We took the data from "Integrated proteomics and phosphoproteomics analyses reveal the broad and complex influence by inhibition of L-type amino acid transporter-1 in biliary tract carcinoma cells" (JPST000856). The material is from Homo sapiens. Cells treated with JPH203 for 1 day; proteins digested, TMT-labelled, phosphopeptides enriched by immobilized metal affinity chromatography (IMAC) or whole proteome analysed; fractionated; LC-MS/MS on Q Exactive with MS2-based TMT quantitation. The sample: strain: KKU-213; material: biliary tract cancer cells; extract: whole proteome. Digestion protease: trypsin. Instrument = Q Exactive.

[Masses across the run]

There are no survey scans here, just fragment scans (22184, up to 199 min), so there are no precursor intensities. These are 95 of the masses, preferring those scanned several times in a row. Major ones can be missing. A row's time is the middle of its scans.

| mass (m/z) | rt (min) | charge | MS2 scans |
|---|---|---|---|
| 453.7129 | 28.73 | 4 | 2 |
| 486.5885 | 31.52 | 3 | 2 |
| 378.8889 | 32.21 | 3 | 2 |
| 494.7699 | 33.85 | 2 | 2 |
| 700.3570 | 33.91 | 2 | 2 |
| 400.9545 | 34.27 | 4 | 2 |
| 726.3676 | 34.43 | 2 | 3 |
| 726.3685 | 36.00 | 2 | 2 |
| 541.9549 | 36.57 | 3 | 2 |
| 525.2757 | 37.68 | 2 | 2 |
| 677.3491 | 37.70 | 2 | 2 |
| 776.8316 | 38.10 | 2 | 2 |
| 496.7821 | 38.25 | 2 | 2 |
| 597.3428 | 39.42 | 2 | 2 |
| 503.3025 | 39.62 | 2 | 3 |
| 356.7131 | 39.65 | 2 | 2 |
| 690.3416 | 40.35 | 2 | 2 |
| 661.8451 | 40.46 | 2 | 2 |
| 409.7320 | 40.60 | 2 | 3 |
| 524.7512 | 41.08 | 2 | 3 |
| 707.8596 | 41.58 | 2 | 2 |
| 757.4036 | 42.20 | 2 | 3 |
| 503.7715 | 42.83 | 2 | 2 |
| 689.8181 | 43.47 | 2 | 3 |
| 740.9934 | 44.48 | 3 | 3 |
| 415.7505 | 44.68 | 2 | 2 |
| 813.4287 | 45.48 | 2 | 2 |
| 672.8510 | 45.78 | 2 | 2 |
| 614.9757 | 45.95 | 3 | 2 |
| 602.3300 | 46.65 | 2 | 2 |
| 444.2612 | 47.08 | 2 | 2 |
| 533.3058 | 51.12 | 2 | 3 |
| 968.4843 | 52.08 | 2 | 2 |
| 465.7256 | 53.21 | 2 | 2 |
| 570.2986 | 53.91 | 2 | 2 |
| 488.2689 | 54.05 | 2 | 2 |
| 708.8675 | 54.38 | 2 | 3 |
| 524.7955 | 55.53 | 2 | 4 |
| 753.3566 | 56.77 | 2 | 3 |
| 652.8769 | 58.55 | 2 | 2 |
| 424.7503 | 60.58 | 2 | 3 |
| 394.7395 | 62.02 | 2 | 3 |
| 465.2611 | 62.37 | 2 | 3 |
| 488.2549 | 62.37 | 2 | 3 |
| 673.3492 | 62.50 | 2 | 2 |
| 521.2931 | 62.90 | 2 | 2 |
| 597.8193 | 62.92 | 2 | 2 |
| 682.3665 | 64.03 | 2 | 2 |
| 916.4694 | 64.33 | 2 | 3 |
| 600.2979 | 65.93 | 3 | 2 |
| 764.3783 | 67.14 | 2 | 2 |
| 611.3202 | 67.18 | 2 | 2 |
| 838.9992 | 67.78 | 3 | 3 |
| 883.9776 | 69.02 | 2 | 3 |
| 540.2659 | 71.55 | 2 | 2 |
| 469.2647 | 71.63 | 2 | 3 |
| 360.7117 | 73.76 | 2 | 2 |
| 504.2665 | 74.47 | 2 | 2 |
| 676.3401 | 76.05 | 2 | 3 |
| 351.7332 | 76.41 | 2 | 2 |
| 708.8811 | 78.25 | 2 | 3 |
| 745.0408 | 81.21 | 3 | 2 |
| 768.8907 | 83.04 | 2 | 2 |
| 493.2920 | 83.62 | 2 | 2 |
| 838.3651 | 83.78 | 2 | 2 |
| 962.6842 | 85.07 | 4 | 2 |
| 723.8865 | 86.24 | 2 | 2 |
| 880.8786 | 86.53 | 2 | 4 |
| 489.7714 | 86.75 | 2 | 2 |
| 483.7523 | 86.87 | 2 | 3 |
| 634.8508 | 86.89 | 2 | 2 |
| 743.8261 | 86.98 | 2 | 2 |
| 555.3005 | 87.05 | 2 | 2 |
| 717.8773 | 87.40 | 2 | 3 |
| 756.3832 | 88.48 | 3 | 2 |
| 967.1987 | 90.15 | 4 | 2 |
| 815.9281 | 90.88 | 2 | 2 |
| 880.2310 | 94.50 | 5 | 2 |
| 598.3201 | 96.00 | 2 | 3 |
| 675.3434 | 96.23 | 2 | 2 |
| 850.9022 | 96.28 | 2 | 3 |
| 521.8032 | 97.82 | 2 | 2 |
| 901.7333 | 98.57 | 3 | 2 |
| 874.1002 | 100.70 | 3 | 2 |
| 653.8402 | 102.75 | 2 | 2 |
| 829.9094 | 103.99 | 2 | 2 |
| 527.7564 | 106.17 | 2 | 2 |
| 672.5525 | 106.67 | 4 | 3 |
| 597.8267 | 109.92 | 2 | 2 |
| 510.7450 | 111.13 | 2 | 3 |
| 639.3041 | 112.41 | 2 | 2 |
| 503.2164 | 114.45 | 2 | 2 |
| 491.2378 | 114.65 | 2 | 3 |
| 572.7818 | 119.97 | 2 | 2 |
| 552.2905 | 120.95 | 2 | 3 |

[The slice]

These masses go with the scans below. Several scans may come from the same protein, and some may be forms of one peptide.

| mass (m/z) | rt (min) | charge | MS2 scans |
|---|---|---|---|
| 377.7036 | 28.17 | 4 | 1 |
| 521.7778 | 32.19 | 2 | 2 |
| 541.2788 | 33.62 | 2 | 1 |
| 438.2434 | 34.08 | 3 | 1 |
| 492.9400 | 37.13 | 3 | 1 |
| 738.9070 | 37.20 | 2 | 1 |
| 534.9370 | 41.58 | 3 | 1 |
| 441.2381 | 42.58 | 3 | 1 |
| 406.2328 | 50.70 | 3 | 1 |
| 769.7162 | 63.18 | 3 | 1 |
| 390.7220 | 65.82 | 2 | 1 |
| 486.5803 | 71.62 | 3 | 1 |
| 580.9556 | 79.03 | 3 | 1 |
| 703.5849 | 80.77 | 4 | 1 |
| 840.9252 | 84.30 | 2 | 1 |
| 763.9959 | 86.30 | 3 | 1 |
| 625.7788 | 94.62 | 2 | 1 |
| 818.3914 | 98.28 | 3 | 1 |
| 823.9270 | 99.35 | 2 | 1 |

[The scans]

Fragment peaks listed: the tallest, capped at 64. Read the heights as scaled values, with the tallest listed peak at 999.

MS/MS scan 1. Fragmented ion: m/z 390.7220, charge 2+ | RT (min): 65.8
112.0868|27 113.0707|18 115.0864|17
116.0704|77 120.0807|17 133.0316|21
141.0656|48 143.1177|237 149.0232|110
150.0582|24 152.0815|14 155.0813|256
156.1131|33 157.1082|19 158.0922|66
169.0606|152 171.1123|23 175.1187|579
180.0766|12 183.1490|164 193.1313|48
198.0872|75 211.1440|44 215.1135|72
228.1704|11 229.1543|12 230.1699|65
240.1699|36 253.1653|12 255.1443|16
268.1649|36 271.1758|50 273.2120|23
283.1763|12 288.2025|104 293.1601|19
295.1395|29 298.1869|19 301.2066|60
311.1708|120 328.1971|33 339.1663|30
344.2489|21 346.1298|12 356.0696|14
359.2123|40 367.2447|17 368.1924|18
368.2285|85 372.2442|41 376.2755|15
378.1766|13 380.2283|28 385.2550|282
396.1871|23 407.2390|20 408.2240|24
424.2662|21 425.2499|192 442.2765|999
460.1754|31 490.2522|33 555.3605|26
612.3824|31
Top candidate: [Acetyl]-AGAPGPLR (35%)
Source protein: Glucagon-like peptide 1 receptor (GLP1R, P43220), if the peptide is right
Annotation: imm R-NH3 = 112.0868; internal PG = 155.0813; y1-H2O = 157.1082; y1-NH3 = 158.0922; y1 = 175.1187; internal PL-CO = 183.1490; internal PL = 211.1440; internal GPL = 268.1649; y2-NH3 = 271.1758; y2 = 288.2025; a4 = 311.1708; b4 = 339.1663; y3-H2O = 367.2447; a5 = 368.1924; y3-NH3 = 368.2285; b5-H2O = 378.1766; y3 = 385.2550; b5 = 396.1871; y4-H2O = 424.2662; y4-NH3 = 425.2499; y4 = 442.2765

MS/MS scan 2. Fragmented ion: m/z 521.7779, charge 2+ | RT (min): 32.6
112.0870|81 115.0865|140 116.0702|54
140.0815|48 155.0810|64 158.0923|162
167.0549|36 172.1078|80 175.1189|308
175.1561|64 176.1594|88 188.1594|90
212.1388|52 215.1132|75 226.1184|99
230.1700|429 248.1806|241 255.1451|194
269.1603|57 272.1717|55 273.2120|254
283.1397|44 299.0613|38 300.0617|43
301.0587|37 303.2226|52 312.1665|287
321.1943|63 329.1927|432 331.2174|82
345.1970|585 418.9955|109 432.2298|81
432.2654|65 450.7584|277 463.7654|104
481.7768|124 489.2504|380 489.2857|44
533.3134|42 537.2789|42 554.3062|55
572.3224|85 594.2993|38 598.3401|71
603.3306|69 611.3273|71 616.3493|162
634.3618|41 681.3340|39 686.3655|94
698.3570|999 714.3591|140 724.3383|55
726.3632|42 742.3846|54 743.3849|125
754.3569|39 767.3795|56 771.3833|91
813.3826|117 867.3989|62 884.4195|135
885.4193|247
Top candidate: [TMT6plex]-N[Deamidated]SGPQGPR (99%)
Source protein: Cyclin-dependent kinase 12 (CDK12, Q9NYV4)
Annotation: imm R-NH3 = 112.0870; internal GP = 155.0810; y1-NH3 = 158.0923; y1 = 175.1189; internal PQ = 226.1184; whole tag = 230.1700; y2-NH3 = 255.1451; y2 = 272.1717; internal GPQ = 283.1397; y3-NH3 = 312.1665; y3 = 329.1927; b1 = 345.1970; b2 = 432.2298; b3 = 489.2504; y5-NH3 = 537.2789; y5 = 554.3062; y6-NH3 = 594.2993; y6 = 611.3273; y7-NH3 = 681.3340; a5 = 686.3655; y7 = 698.3570; b5 = 714.3591; a6 = 743.3849; b6-NH3 = 754.3569; b6 = 771.3833

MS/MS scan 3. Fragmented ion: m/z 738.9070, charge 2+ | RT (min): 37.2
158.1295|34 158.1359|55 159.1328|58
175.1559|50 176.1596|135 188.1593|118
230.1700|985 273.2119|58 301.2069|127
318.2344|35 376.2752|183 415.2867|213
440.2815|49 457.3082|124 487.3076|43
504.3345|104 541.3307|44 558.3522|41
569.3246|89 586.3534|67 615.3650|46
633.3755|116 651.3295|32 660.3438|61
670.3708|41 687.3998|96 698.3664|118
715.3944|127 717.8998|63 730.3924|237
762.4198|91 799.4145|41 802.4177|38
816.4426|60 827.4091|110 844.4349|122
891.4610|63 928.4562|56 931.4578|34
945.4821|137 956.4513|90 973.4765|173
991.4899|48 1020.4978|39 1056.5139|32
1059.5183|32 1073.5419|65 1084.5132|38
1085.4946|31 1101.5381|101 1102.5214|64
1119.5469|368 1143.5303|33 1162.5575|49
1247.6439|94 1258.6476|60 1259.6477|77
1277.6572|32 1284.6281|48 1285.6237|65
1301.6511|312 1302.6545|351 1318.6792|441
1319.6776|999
Top candidate: [TMT6plex]-AREEEEQK[TMT6plex] (99%)
Source protein: 28 kDa heat- and acid-stable phosphoprotein (PDAP1, Q13442)
Annotation: whole tag = 230.1700; a1 = 273.2119; b1 = 301.2069; y1 = 376.2752; b2-NH3 = 440.2815; b2 = 457.3082; y2-NH3 = 487.3076; y2 = 504.3345; a3 = 558.3522; b3-NH3 = 569.3246; b3 = 586.3534; y3-H2O = 615.3650; y3 = 633.3755; a4 = 687.3998; b4-NH3 = 698.3664; b4 = 715.3944; p-NH3++ = 730.3924; y4 = 762.4198; a5 = 816.4426; b5-NH3 = 827.4091; b5 = 844.4349; y5 = 891.4610; a6 = 945.4821; b6-NH3 = 956.4513; b6 = 973.4765; y6 = 1020.4978; a7 = 1073.5419; b7-NH3 = 1084.5132; b7 = 1101.5381

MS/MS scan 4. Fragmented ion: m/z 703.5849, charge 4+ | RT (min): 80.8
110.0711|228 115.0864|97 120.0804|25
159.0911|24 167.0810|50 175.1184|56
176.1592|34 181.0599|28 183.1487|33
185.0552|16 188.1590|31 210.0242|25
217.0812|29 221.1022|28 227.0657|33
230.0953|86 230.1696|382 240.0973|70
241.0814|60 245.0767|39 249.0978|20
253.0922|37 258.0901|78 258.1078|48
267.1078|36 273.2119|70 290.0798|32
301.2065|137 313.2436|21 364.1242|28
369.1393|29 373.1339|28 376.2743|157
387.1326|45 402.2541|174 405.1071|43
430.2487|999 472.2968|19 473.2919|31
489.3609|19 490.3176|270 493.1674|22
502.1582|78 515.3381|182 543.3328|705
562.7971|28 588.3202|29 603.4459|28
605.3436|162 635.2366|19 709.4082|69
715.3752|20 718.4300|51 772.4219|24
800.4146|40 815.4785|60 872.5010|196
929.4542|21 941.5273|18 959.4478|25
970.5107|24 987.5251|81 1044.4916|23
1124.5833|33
Top candidate: [TMT6plex]-AEIPC[Carbamidomethyl]EDEQEQEHN[Deamidated]GPLDNK[TMT6plex] (90%)
Source protein: SRSF protein kinase 1 (SRPK1, Q96SB4)
Annotation: imm H = 110.0711; internal ED-CO = 217.0812; internal ED-H2O = 227.0657; internal PC[Carbamidomethyl]-CO = 230.0953; whole tag = 230.1696; internal EQ-H2O = 240.0973; internal ED = 245.0767; internal EH-H2O = 249.0978; internal HN[Deamidated] = 253.0922; internal PC[Carbamidomethyl] = 258.0901; internal EQ = 258.1078; internal EH = 267.1078; a1 = 273.2119; internal C[Carbamidomethyl]E = 290.0798; b1 = 301.2065; internal DEQ = 373.1339; y1 = 376.2743; internal PC[Carbamidomethyl]E = 387.1326; a2 = 402.2541; internal C[Carbamidomethyl]ED = 405.1071; b2 = 430.2487; y2-NH3 = 473.2919; y2 = 490.3176; internal PC[Carbamidomethyl]ED = 502.1582; a3 = 515.3381; b3 = 543.3328; y8++ = 562.7971; y3-NH3 = 588.3202; y3 = 605.3436; y4 = 718.4300; a5 = 772.4219; b5 = 800.4146; y5 = 815.4785; y6 = 872.5010; b6 = 929.4542; y7 = 987.5251; b7 = 1044.4916; y8 = 1124.5833

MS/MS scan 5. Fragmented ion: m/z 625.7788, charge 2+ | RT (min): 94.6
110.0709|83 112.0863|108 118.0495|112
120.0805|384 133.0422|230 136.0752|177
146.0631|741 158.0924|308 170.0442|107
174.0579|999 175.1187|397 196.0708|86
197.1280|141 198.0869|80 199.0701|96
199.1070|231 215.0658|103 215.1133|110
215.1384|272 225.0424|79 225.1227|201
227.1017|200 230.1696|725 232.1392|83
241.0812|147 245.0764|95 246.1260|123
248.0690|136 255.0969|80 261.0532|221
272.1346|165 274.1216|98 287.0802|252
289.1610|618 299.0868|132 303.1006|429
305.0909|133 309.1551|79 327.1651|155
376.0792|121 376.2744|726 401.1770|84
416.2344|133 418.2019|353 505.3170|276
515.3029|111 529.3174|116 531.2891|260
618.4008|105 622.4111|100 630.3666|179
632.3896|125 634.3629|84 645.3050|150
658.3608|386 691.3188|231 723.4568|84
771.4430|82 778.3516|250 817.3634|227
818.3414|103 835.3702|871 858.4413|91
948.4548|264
Top candidate: [Acetyl]-MELGSC[Carbamidomethyl]LEGGR (99%)
Source protein: Tyrosyl-DNA phosphodiesterase 2 (TDP2, O95551)
Annotation: imm R-NH3 = 112.0863; imm C(cam) = 133.0422; a1 = 146.0631; y1-NH3 = 158.0924; b1 = 174.0579; y1 = 175.1187; y2-NH3 = 215.1133; y2 = 232.1392; internal C[Carbamidomethyl]L-CO = 246.1260; internal SC[Carbamidomethyl] = 248.0690; y3-NH3 = 272.1346; internal C[Carbamidomethyl]L = 274.1216; internal GSC[Carbamidomethyl]-H2O = 287.0802; y3 = 289.1610; b2 = 303.1006; internal GSC[Carbamidomethyl] = 305.0909; y4-NH3 = 401.1770; y4 = 418.2019; y5 = 531.2891; y6 = 691.3188; y7 = 778.3516; y8-H2O = 817.3634; y8-NH3 = 818.3414; y8 = 835.3702; y9 = 948.4548

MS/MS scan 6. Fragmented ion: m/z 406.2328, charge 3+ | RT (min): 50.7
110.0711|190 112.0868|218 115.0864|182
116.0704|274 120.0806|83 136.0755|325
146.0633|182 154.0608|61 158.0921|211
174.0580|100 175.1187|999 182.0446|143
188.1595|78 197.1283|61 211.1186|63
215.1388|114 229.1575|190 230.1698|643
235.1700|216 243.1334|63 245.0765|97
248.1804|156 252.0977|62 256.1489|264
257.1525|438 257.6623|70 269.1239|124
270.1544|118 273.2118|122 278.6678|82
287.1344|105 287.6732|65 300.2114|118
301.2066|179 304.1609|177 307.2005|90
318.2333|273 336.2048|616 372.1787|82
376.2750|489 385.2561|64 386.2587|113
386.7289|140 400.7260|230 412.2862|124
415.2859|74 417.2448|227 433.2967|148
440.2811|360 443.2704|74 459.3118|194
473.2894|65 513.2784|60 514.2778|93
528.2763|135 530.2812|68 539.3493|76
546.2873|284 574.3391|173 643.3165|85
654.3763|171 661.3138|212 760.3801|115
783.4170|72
Top candidate: [TMT6plex]-ARVDELER (99%)
Source protein: Collagen alpha-1(XVII) chain (COL17A1, Q9UMD9)
Annotation: imm R-NH3 = 112.0868; y1-NH3 = 158.0921; y1 = 175.1187; internal EL-CO = 215.1388; b2++ = 229.1575; whole tag = 230.1698; internal EL = 243.1334; internal DE = 245.0765; a1 = 273.2118; y2-NH3 = 287.1344; b1 = 301.2066; y2 = 304.1609; b4++ = 336.2048; y6-NH3++ = 372.1787; b5++ = 400.7260; y3 = 417.2448; b2-NH3 = 440.2811; b7-NH3++ = 513.2784; y4-H2O = 528.2763; b3-NH3 = 539.3493; y4 = 546.2873; b4-NH3 = 654.3763; y5 = 661.3138; y6 = 760.3801; b5-NH3 = 783.4170

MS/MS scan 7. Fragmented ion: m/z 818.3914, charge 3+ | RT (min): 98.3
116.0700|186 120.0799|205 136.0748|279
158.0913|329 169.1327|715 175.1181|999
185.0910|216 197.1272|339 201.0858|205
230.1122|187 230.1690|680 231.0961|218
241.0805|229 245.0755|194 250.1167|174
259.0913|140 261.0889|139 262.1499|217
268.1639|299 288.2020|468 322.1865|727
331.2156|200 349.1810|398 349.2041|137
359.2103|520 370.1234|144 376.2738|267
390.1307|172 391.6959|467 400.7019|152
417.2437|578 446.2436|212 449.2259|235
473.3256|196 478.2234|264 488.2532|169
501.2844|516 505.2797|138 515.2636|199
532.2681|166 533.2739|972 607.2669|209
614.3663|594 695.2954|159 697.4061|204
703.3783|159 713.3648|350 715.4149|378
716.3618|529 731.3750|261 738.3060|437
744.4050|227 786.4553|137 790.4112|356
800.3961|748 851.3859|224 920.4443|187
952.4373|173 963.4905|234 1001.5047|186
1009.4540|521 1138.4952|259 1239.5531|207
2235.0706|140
Top candidate: [TMT6plex]-ESSPTSPVAETEGTIMEESSR (99%)
Source protein: E3 ubiquitin-protein ligase UBR2 (UBR2, Q8IWV8)
Annotation: y1-NH3 = 158.0913; y1 = 175.1181; whole tag = 230.1690; y2 = 262.1499; internal PVA = 268.1639; a1 = 331.2156; y3 = 349.1810; b1 = 359.2103; internal MEE = 390.1307; b2 = 446.2436; y4 = 478.2234; a3 = 505.2797; b3-H2O = 515.2636; b3 = 533.2739; y5 = 607.2669; a5 = 703.3783; b5-H2O = 713.3648; b5 = 731.3750; y6 = 738.3060; b6-H2O = 800.3961; y7 = 851.3859; y8 = 952.4373; y9 = 1009.4540; y10 = 1138.4952; y11 = 1239.5531

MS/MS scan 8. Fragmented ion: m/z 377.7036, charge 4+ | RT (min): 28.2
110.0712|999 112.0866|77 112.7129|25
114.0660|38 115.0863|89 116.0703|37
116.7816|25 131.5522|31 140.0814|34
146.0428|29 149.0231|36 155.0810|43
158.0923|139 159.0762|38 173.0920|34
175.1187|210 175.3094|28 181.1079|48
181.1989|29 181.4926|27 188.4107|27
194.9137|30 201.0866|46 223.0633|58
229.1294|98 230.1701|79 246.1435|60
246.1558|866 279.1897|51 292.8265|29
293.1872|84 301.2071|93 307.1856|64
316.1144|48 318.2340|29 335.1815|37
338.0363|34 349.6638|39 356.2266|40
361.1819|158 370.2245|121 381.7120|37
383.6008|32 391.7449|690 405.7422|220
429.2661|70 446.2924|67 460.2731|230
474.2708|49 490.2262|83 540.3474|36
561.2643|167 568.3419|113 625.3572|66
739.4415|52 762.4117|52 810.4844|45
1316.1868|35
Top candidate: [TMT6plex]-AQRPGAHAEDAR (99%)
Source protein: Tyrosine-protein phosphatase non-receptor type 18 (PTPN18, Q99952)
Annotation: imm H = 110.0712; imm R-NH3 = 112.0866; internal PG = 155.0810; y1-NH3 = 158.0923; internal AE-CO = 173.0920; y1 = 175.1187; internal AE = 201.0866; y2-NH3 = 229.1294; whole tag = 230.1701; y2 = 246.1558; b3++ = 293.1872; b1 = 301.2071; internal AED = 316.1144; y6++ = 349.6638; y3 = 361.1819; b5++ = 370.2245; b6++ = 405.7422; b2 = 429.2661; b7++ = 474.2708; y4 = 490.2262; y5 = 561.2643; b3-NH3 = 568.3419; b5 = 739.4415; b6 = 810.4844

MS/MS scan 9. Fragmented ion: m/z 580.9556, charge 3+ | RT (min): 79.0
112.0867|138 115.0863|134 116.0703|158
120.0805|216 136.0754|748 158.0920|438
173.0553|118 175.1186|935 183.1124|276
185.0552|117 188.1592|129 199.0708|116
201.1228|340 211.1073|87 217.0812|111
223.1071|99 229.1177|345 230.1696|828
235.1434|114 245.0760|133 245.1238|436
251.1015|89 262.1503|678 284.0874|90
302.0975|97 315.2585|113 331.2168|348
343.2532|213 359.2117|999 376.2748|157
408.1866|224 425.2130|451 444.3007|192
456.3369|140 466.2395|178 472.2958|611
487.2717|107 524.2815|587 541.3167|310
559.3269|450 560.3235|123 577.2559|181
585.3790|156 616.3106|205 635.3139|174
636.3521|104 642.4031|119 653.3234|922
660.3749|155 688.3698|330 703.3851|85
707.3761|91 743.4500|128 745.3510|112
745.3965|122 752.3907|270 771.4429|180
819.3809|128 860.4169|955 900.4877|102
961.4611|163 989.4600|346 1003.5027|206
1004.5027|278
Top candidate: [TMT6plex]-EISEGDEVEVYSR (99%)
Source protein: RNA-binding protein FXR1 (FXR1, P51114)
Annotation: imm R-NH3 = 112.0867; imm Y = 136.0754; y1-NH3 = 158.0920; internal GD = 173.0553; y1 = 175.1186; internal IS-H2O = 183.1124; internal SE-H2O = 199.0708; internal IS = 201.1228; internal EV-H2O = 211.1073; internal SE = 217.0812; internal YS-CO = 223.1071; internal EV = 229.1177; whole tag = 230.1696; internal DE = 245.0760; y2-NH3 = 245.1238; internal YS = 251.1015; y2 = 262.1503; internal EGD-H2O = 284.0874; internal EGD = 302.0975; a1 = 331.2168; b1 = 359.2117; y3-NH3 = 408.1866; y3 = 425.2130; a2 = 444.3007; b2 = 472.2958; y4 = 524.2815; b3-H2O = 541.3167; b3 = 559.3269; y5-H2O = 635.3139; y5 = 653.3234; a4 = 660.3749; b4 = 688.3698; b5 = 745.3965; y6 = 752.3907; b6 = 860.4169; a7 = 961.4611; b7 = 989.4600

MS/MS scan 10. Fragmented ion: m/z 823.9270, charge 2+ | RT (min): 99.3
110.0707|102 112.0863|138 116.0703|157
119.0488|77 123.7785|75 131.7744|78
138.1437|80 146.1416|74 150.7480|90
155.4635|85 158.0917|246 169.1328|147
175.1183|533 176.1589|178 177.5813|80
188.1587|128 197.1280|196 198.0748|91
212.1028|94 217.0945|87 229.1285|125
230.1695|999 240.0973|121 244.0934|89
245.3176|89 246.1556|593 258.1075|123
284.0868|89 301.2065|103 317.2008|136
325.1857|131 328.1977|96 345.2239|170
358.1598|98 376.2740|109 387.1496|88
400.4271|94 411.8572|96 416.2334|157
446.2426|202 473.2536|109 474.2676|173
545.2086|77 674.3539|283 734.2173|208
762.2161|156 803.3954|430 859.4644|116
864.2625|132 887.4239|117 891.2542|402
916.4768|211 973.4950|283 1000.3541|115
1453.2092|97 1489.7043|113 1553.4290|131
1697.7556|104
Top candidate: [TMT6plex]-SELDELQEEVAR (99%)
Source protein: Ubiquitin carboxyl-terminal hydrolase 54 (USP54, Q70EL1)
Annotation: imm R-NH3 = 112.0863; y1-NH3 = 158.0917; y1 = 175.1183; y2-NH3 = 229.1285; whole tag = 230.1695; y2 = 246.1556; b1 = 317.2008; y3-NH3 = 328.1977; y3 = 345.2239; internal ELD = 358.1598; internal QEE = 387.1496; b2 = 446.2426; y4 = 474.2676; b4 = 674.3539; b5 = 803.3954; b6 = 916.4768; y8 = 973.4950

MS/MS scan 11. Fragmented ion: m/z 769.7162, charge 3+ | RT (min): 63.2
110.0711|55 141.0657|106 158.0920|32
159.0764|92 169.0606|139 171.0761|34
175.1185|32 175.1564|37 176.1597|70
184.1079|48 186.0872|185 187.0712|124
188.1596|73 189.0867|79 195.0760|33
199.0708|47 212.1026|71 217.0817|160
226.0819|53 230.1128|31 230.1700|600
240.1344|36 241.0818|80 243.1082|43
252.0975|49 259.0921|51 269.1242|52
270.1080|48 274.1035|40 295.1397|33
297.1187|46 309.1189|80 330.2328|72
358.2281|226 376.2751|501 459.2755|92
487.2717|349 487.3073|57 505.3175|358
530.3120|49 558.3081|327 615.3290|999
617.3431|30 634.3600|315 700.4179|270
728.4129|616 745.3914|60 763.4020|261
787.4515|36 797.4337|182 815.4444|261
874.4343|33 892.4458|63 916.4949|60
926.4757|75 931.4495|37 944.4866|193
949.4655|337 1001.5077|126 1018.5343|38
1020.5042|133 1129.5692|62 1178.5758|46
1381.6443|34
Top candidate: [TMT6plex]-QEAGISEGQGTAGEEEEK[TMT6plex] (99%)
Source protein: Density-regulated protein (DENR, O43583)
Annotation: internal GT-H2O = 141.0657; internal GQ-CO = 158.0920; internal GT = 159.0764; internal EG-H2O = 169.0606; internal GQ = 186.0872; internal EG = 187.0712; internal SE-CO = 189.0867; internal SE-H2O = 199.0708; internal GTA-H2O = 212.1026; internal SE = 217.0817; internal GTA = 230.1128; whole tag = 230.1700; internal EE-H2O = 241.0818; internal GQG = 243.1082; internal EE = 259.0921; internal SEG = 274.1035; a1 = 330.2328; b1 = 358.2281; y1 = 376.2751; a2 = 459.2755; b2 = 487.2717; y2-H2O = 487.3073; y2 = 505.3175; a3 = 530.3120; b3 = 558.3081; b4 = 615.3290; y3 = 634.3600; a5 = 700.4179; b5 = 728.4129; y4-H2O = 745.3914; y4 = 763.4020; a6 = 787.4515; b6-H2O = 797.4337; b6 = 815.4444; y5-H2O = 874.4343; y5 = 892.4458; a7 = 916.4949; b7-H2O = 926.4757; y6-H2O = 931.4495; b7 = 944.4866; y6 = 949.4655; b8 = 1001.5077; y7 = 1020.5042; b9 = 1129.5692; y9 = 1178.5758

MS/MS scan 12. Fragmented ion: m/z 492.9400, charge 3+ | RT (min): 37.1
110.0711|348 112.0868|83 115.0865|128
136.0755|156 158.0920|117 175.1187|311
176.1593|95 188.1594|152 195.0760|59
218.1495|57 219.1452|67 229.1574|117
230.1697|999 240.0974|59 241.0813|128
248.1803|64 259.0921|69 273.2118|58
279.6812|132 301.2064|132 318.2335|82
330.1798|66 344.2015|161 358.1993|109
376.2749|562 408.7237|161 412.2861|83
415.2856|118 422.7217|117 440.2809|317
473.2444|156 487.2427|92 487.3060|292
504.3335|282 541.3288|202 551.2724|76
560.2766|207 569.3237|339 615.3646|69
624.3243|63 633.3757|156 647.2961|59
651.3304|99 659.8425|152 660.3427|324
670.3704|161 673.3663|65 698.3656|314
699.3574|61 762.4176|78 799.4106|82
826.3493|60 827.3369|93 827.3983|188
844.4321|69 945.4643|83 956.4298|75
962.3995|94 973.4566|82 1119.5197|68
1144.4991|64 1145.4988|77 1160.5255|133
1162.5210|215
Same neutral mass as scan 3, at another charge and at about the same time. The peaks in common include scan 3's b1, b5, y1, y2, y3 and y4.
Top candidate: [TMT6plex]-AREEEEQK[TMT6plex] (99%)
Source protein: 28 kDa heat- and acid-stable phosphoprotein (PDAP1, Q13442)
Annotation: imm R-NH3 = 112.0868; b2++ = 229.1574; whole tag = 230.1697; a1 = 273.2118; b1 = 301.2064; b4++ = 358.1993; y1 = 376.2749; b5++ = 422.7217; b2-NH3 = 440.2809; b6++ = 487.2427; y2-NH3 = 487.3060; y2 = 504.3335; b7++ = 551.2724; b3-NH3 = 569.3237; y3-H2O = 615.3646; y3 = 633.3757; b4-NH3 = 698.3656; y4 = 762.4176; b5 = 844.4321

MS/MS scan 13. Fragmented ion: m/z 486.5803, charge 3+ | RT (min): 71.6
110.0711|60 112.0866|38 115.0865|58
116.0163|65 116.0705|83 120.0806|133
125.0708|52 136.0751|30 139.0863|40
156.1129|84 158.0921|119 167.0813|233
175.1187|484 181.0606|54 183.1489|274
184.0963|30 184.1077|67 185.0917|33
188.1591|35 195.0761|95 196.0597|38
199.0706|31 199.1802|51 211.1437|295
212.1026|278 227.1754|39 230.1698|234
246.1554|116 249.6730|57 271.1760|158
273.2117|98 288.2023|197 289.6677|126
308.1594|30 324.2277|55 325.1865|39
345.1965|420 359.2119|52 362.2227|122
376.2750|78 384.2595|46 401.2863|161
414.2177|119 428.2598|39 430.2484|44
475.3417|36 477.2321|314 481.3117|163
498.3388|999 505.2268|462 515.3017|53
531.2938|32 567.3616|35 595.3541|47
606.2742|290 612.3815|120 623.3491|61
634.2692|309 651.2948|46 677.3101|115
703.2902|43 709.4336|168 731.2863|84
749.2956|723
Top candidate: [TMT6plex]-DC[Carbamidomethyl]EDPNPLIR (99%)
Source protein: AP-1 complex subunit beta-1 (AP1B1, Q10567) (or a close relative)
Annotation: imm R-NH3 = 112.0866; y1-NH3 = 158.0921; y1 = 175.1187; internal PL-CO = 183.1489; internal PN-CO = 184.1077; internal LI-CO = 199.1802; internal PL = 211.1437; internal PN = 212.1026; internal LI = 227.1754; whole tag = 230.1698; y4++ = 249.6730; y2-NH3 = 271.1760; y2 = 288.2023; internal PLI = 324.2277; internal NPL = 325.1865; b1 = 345.1965; y3-NH3 = 384.2595; y3 = 401.2863; a2 = 477.2321; y4-NH3 = 481.3117; y4 = 498.3388; b2 = 505.2268; y5-NH3 = 595.3541; a3 = 606.2742; y5 = 612.3815; b3 = 634.2692; y6 = 709.4336; b4-H2O = 731.2863; b4 = 749.2956

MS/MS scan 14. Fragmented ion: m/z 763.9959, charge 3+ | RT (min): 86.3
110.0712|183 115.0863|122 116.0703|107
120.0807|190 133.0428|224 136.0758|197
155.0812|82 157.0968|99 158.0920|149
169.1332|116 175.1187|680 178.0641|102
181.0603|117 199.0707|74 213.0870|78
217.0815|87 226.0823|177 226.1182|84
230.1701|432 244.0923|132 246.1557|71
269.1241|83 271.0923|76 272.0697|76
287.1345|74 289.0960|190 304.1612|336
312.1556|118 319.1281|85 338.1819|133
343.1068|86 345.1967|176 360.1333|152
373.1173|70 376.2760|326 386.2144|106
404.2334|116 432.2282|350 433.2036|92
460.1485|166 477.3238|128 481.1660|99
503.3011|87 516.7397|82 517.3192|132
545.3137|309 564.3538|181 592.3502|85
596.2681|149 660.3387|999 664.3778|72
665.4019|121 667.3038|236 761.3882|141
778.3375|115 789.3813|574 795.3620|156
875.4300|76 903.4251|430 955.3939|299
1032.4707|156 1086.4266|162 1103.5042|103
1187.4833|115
Top candidate: [TMT6plex]-DSLDENEATMC[Carbamidomethyl]QAYEER (99%)
Source protein: Leucine zipper putative tumor suppressor 2 (LZTS2, Q9BRK4)
Annotation: imm C(cam) = 133.0428; imm Y = 136.0758; y1-NH3 = 158.0920; y1 = 175.1187; internal EN-H2O = 226.0823; whole tag = 230.1701; internal EN = 244.0923; y2-NH3 = 287.1345; internal C[Carbamidomethyl]Q = 289.0960; y2 = 304.1612; b1 = 345.1967; internal C[Carbamidomethyl]QA = 360.1333; a2 = 404.2334; b2 = 432.2282; y3 = 433.2036; a3 = 517.3192; b3 = 545.3137; y4 = 596.2681; b4 = 660.3387; y5 = 667.3038; a5 = 761.3882; y6-NH3 = 778.3375; b5 = 789.3813; y6 = 795.3620; a6 = 875.4300; b6 = 903.4251; y7 = 955.3939; b7 = 1032.4707; y8 = 1086.4266; b8 = 1103.5042; y9 = 1187.4833

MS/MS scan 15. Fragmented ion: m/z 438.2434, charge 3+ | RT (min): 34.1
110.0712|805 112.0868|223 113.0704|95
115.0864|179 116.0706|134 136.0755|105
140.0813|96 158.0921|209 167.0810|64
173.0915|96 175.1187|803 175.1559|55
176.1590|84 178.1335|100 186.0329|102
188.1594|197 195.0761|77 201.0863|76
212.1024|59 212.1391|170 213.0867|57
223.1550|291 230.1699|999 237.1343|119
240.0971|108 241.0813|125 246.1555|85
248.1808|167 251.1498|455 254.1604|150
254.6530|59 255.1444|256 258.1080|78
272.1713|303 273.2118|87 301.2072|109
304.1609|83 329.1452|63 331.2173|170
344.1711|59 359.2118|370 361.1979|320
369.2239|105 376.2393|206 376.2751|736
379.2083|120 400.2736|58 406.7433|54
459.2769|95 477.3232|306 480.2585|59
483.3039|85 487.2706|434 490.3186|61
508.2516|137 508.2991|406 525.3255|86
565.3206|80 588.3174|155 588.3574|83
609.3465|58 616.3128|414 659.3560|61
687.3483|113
Top candidate: [TMT6plex]-EQEATPRPR (95%)
Source protein: Syndecan-1 (SDC1, P18827)
Annotation: imm R-NH3 = 112.0868; y1-NH3 = 158.0921; y1 = 175.1187; whole tag = 230.1699; y2-H2O = 254.1604; y4-NH3++ = 254.6530; y2-NH3 = 255.1444; y2 = 272.1713; internal QEA = 329.1452; a1 = 331.2173; b1 = 359.2118; a2 = 459.2769; b2 = 487.2706; y4-NH3 = 508.2991; y4 = 525.3255; a3 = 588.3174; y5-NH3 = 609.3465; b3 = 616.3128; a4 = 659.3560; b4 = 687.3483

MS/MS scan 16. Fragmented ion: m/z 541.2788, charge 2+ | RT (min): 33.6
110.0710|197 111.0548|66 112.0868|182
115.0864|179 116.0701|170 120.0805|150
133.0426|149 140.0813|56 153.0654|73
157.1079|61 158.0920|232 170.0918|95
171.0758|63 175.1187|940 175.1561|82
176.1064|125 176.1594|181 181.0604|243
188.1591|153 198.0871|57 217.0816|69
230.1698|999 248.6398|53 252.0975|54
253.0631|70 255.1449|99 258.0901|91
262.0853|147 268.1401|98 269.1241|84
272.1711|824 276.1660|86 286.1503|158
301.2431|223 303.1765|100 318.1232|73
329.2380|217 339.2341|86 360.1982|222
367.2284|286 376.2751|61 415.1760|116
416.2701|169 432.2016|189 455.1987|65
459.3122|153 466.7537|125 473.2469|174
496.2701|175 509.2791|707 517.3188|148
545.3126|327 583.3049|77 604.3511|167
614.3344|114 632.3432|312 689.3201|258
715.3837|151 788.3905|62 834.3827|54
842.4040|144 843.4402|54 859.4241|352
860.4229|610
Top candidate: [TMT6plex]-VSESM[Oxidation]QR (98%)
Source protein: Collagen alpha-1(XVII) chain (COL17A1, Q9UMD9)
Annotation: imm R-NH3 = 112.0868; y1-H2O = 157.1079; y1-NH3 = 158.0920; y1 = 175.1187; whole tag = 230.1698; y4++ = 269.1241; y2-NH3 = 286.1503; a1 = 301.2431; y2 = 303.1765; b1 = 329.2380; b2 = 416.2701; y3-H2O = 432.2016; y4-CH4SO = 473.2469; p-CH4SO++ = 509.2791; a3 = 517.3188; b3 = 545.3126; a4 = 604.3511; b4-H2O = 614.3344; b4 = 632.3432; y6-CH4SO = 689.3201; b5-CH4SO = 715.3837; b6-CH4SO = 843.4402

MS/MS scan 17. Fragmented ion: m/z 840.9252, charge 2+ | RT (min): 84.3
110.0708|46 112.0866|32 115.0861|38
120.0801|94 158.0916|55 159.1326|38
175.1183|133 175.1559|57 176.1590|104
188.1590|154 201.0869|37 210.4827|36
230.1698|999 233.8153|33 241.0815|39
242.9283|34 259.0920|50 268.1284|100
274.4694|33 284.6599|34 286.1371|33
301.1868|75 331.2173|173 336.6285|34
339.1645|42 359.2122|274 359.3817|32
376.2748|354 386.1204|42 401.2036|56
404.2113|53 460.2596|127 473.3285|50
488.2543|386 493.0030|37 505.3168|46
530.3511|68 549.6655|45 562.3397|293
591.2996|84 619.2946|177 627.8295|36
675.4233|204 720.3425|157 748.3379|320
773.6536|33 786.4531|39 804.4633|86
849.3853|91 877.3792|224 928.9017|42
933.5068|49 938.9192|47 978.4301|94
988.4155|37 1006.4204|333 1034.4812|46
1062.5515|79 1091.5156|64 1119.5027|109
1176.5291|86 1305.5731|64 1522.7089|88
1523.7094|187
Top candidate: [TMT6plex]-EEMEEELGEK[TMT6plex] (99%)
Source protein: Cingulin (CGN, Q9P2M7)
Annotation: whole tag = 230.1698; internal EE-H2O = 241.0815; internal EE = 259.0920; a1 = 331.2173; b1 = 359.2122; y1 = 376.2748; a2 = 460.2596; b2 = 488.2543; y2 = 505.3168; y3 = 562.3397; a3 = 591.2996; b3 = 619.2946; y4 = 675.4233; a4 = 720.3425; b4 = 748.3379; y5-H2O = 786.4531; y5 = 804.4633; a5 = 849.3853; b5 = 877.3792; y6 = 933.5068; a6 = 978.4301; b6-H2O = 988.4155; b6 = 1006.4204; y7 = 1062.5515; a7 = 1091.5156; b7 = 1119.5027; b8 = 1176.5291; b9 = 1305.5731

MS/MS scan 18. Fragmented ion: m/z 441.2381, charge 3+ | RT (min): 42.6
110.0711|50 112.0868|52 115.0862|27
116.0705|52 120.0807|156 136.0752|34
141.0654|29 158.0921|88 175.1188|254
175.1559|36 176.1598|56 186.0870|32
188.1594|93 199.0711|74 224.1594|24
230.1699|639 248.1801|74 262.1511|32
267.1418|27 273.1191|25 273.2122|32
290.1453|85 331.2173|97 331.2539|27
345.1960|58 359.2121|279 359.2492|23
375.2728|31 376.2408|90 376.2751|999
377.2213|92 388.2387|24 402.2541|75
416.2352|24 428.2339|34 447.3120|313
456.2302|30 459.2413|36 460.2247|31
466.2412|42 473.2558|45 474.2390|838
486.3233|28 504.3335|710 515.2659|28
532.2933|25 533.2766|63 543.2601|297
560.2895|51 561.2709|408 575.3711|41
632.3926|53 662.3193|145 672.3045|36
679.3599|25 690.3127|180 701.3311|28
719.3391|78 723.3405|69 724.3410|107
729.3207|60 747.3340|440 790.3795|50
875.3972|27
Top candidate: [TMT6plex]-EN[Deamidated]SEGAGAK[TMT6plex] (99%)
Source protein: Prefoldin subunit 2 (PFDN2, Q9UHV9)
Annotation: internal GAG = 186.0870; y2++ = 224.1594; whole tag = 230.1699; a1 = 331.2173; b1 = 359.2121; y1-NH3 = 359.2492; y1 = 376.2751; y2 = 447.3120; b2-H2O = 456.2302; b2 = 474.2390; y3-H2O = 486.3233; y3 = 504.3335; a3 = 533.2766; b3-H2O = 543.2601; b3 = 561.2709; y4 = 575.3711; y5 = 632.3926; a4 = 662.3193; b4-H2O = 672.3045; b4 = 690.3127; a5 = 719.3391; b5-H2O = 729.3207; b5 = 747.3340; b7 = 875.3972

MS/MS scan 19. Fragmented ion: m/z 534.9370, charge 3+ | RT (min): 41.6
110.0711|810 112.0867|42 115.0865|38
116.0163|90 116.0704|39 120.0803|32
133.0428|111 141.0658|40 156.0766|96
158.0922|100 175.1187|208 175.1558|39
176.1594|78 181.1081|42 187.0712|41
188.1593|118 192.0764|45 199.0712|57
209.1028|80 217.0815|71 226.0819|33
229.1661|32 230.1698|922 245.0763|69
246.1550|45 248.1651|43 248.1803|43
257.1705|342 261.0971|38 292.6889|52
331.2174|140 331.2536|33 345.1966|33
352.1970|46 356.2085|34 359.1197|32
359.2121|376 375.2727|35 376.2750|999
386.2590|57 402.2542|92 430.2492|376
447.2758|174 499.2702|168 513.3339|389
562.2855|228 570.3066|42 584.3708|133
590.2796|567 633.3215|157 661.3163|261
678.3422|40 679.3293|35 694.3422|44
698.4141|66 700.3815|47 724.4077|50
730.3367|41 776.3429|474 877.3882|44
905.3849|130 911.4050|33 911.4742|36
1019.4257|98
Top candidate: [TMT6plex]-EAC[Carbamidomethyl]AN[Deamidated]ENAHK[TMT6plex] (99%)
Source protein: RNA-binding protein FXR1 (FXR1, P51114)
Annotation: imm H = 110.0711; imm C(cam) = 133.0428; internal AH-CO = 181.1081; internal AN[Deamidated] = 187.0712; internal AH = 209.1028; internal N[Deamidated]E-CO = 217.0815; whole tag = 230.1698; internal N[Deamidated]E = 245.0763; y2++ = 257.1705; y3++ = 292.6889; a1 = 331.2174; internal N[Deamidated]EN = 359.1197; b1 = 359.2121; y1 = 376.2750; a2 = 402.2542; b2 = 430.2492; y2 = 513.3339; a3 = 562.2855; y3 = 584.3708; b3 = 590.2796; a4 = 633.3215; b4 = 661.3163; y4 = 698.4141; b5 = 776.3429; a6 = 877.3882; b6 = 905.3849; b7 = 1019.4257

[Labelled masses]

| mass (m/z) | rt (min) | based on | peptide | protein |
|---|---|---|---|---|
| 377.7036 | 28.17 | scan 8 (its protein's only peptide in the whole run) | [TMT6plex]-AQRPGAHAEDAR | PTPN18 (rests on one peptide) |
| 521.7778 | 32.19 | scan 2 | [TMT6plex]-N[Deamidated]SGPQGPR | CDK12 |
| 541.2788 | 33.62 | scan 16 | [TMT6plex]-VSESM[Oxidation]QR | COL17A1 |
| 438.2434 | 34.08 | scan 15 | [TMT6plex]-EQEATPRPR | SDC1 |
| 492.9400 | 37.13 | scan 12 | [TMT6plex]-AREEEEQK[TMT6plex] | PDAP1 |
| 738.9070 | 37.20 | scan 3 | [TMT6plex]-AREEEEQK[TMT6plex] | PDAP1 |
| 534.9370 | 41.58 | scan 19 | [TMT6plex]-EAC[Carbamidomethyl]AN[Deamidated]ENAHK[TMT6plex] | FXR1 |
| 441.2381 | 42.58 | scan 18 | [TMT6plex]-EN[Deamidated]SEGAGAK[TMT6plex] | PFDN2 |
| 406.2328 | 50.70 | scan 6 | [TMT6plex]-ARVDELER | COL17A1 |
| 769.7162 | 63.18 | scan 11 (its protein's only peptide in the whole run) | [TMT6plex]-QEAGISEGQGTAGEEEEK[TMT6plex] | DENR (rests on one peptide) |
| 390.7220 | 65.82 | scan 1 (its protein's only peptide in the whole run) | [Acetyl]-AGAPGPLR (only a guess) | GLP1R, if the peptide is right (rests on one peptide) |
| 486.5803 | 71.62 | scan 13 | [TMT6plex]-DC[Carbamidomethyl]EDPNPLIR | AP1B1 (or a close relative) |
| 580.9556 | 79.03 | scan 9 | [TMT6plex]-EISEGDEVEVYSR | FXR1 |
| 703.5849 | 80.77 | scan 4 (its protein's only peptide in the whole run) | [TMT6plex]-AEIPC[Carbamidomethyl]EDEQEQEHN[Deamidated]GPLDNK[TMT6plex] | SRPK1 (rests on one peptide) |
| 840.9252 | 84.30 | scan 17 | [TMT6plex]-EEMEEELGEK[TMT6plex] | CGN |
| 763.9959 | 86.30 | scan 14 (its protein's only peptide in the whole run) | [TMT6plex]-DSLDENEATMC[Carbamidomethyl]QAYEER | LZTS2 (rests on one peptide) |
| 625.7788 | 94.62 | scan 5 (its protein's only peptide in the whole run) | [Acetyl]-MELGSC[Carbamidomethyl]LEGGR | TDP2 (rests on one peptide) |
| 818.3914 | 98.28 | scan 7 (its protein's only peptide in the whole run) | [TMT6plex]-ESSPTSPVAETEGTIMEESSR | UBR2 (rests on one peptide) |
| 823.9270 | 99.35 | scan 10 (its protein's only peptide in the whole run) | [TMT6plex]-SELDELQEEVAR | USP54 (rests on one peptide) |

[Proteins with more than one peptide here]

- Scans 6 and 16: 2 peptides of Collagen alpha-1(XVII) chain (COL17A1, Q9UMD9). These scans cover residues 497-504 and 1380-1386 of its 1497 residues.
- Scans 9 and 19: 2 peptides of RNA-binding protein FXR1 (FXR1, P51114). These scans cover residues 58-70 and 139-148 of its 621 residues.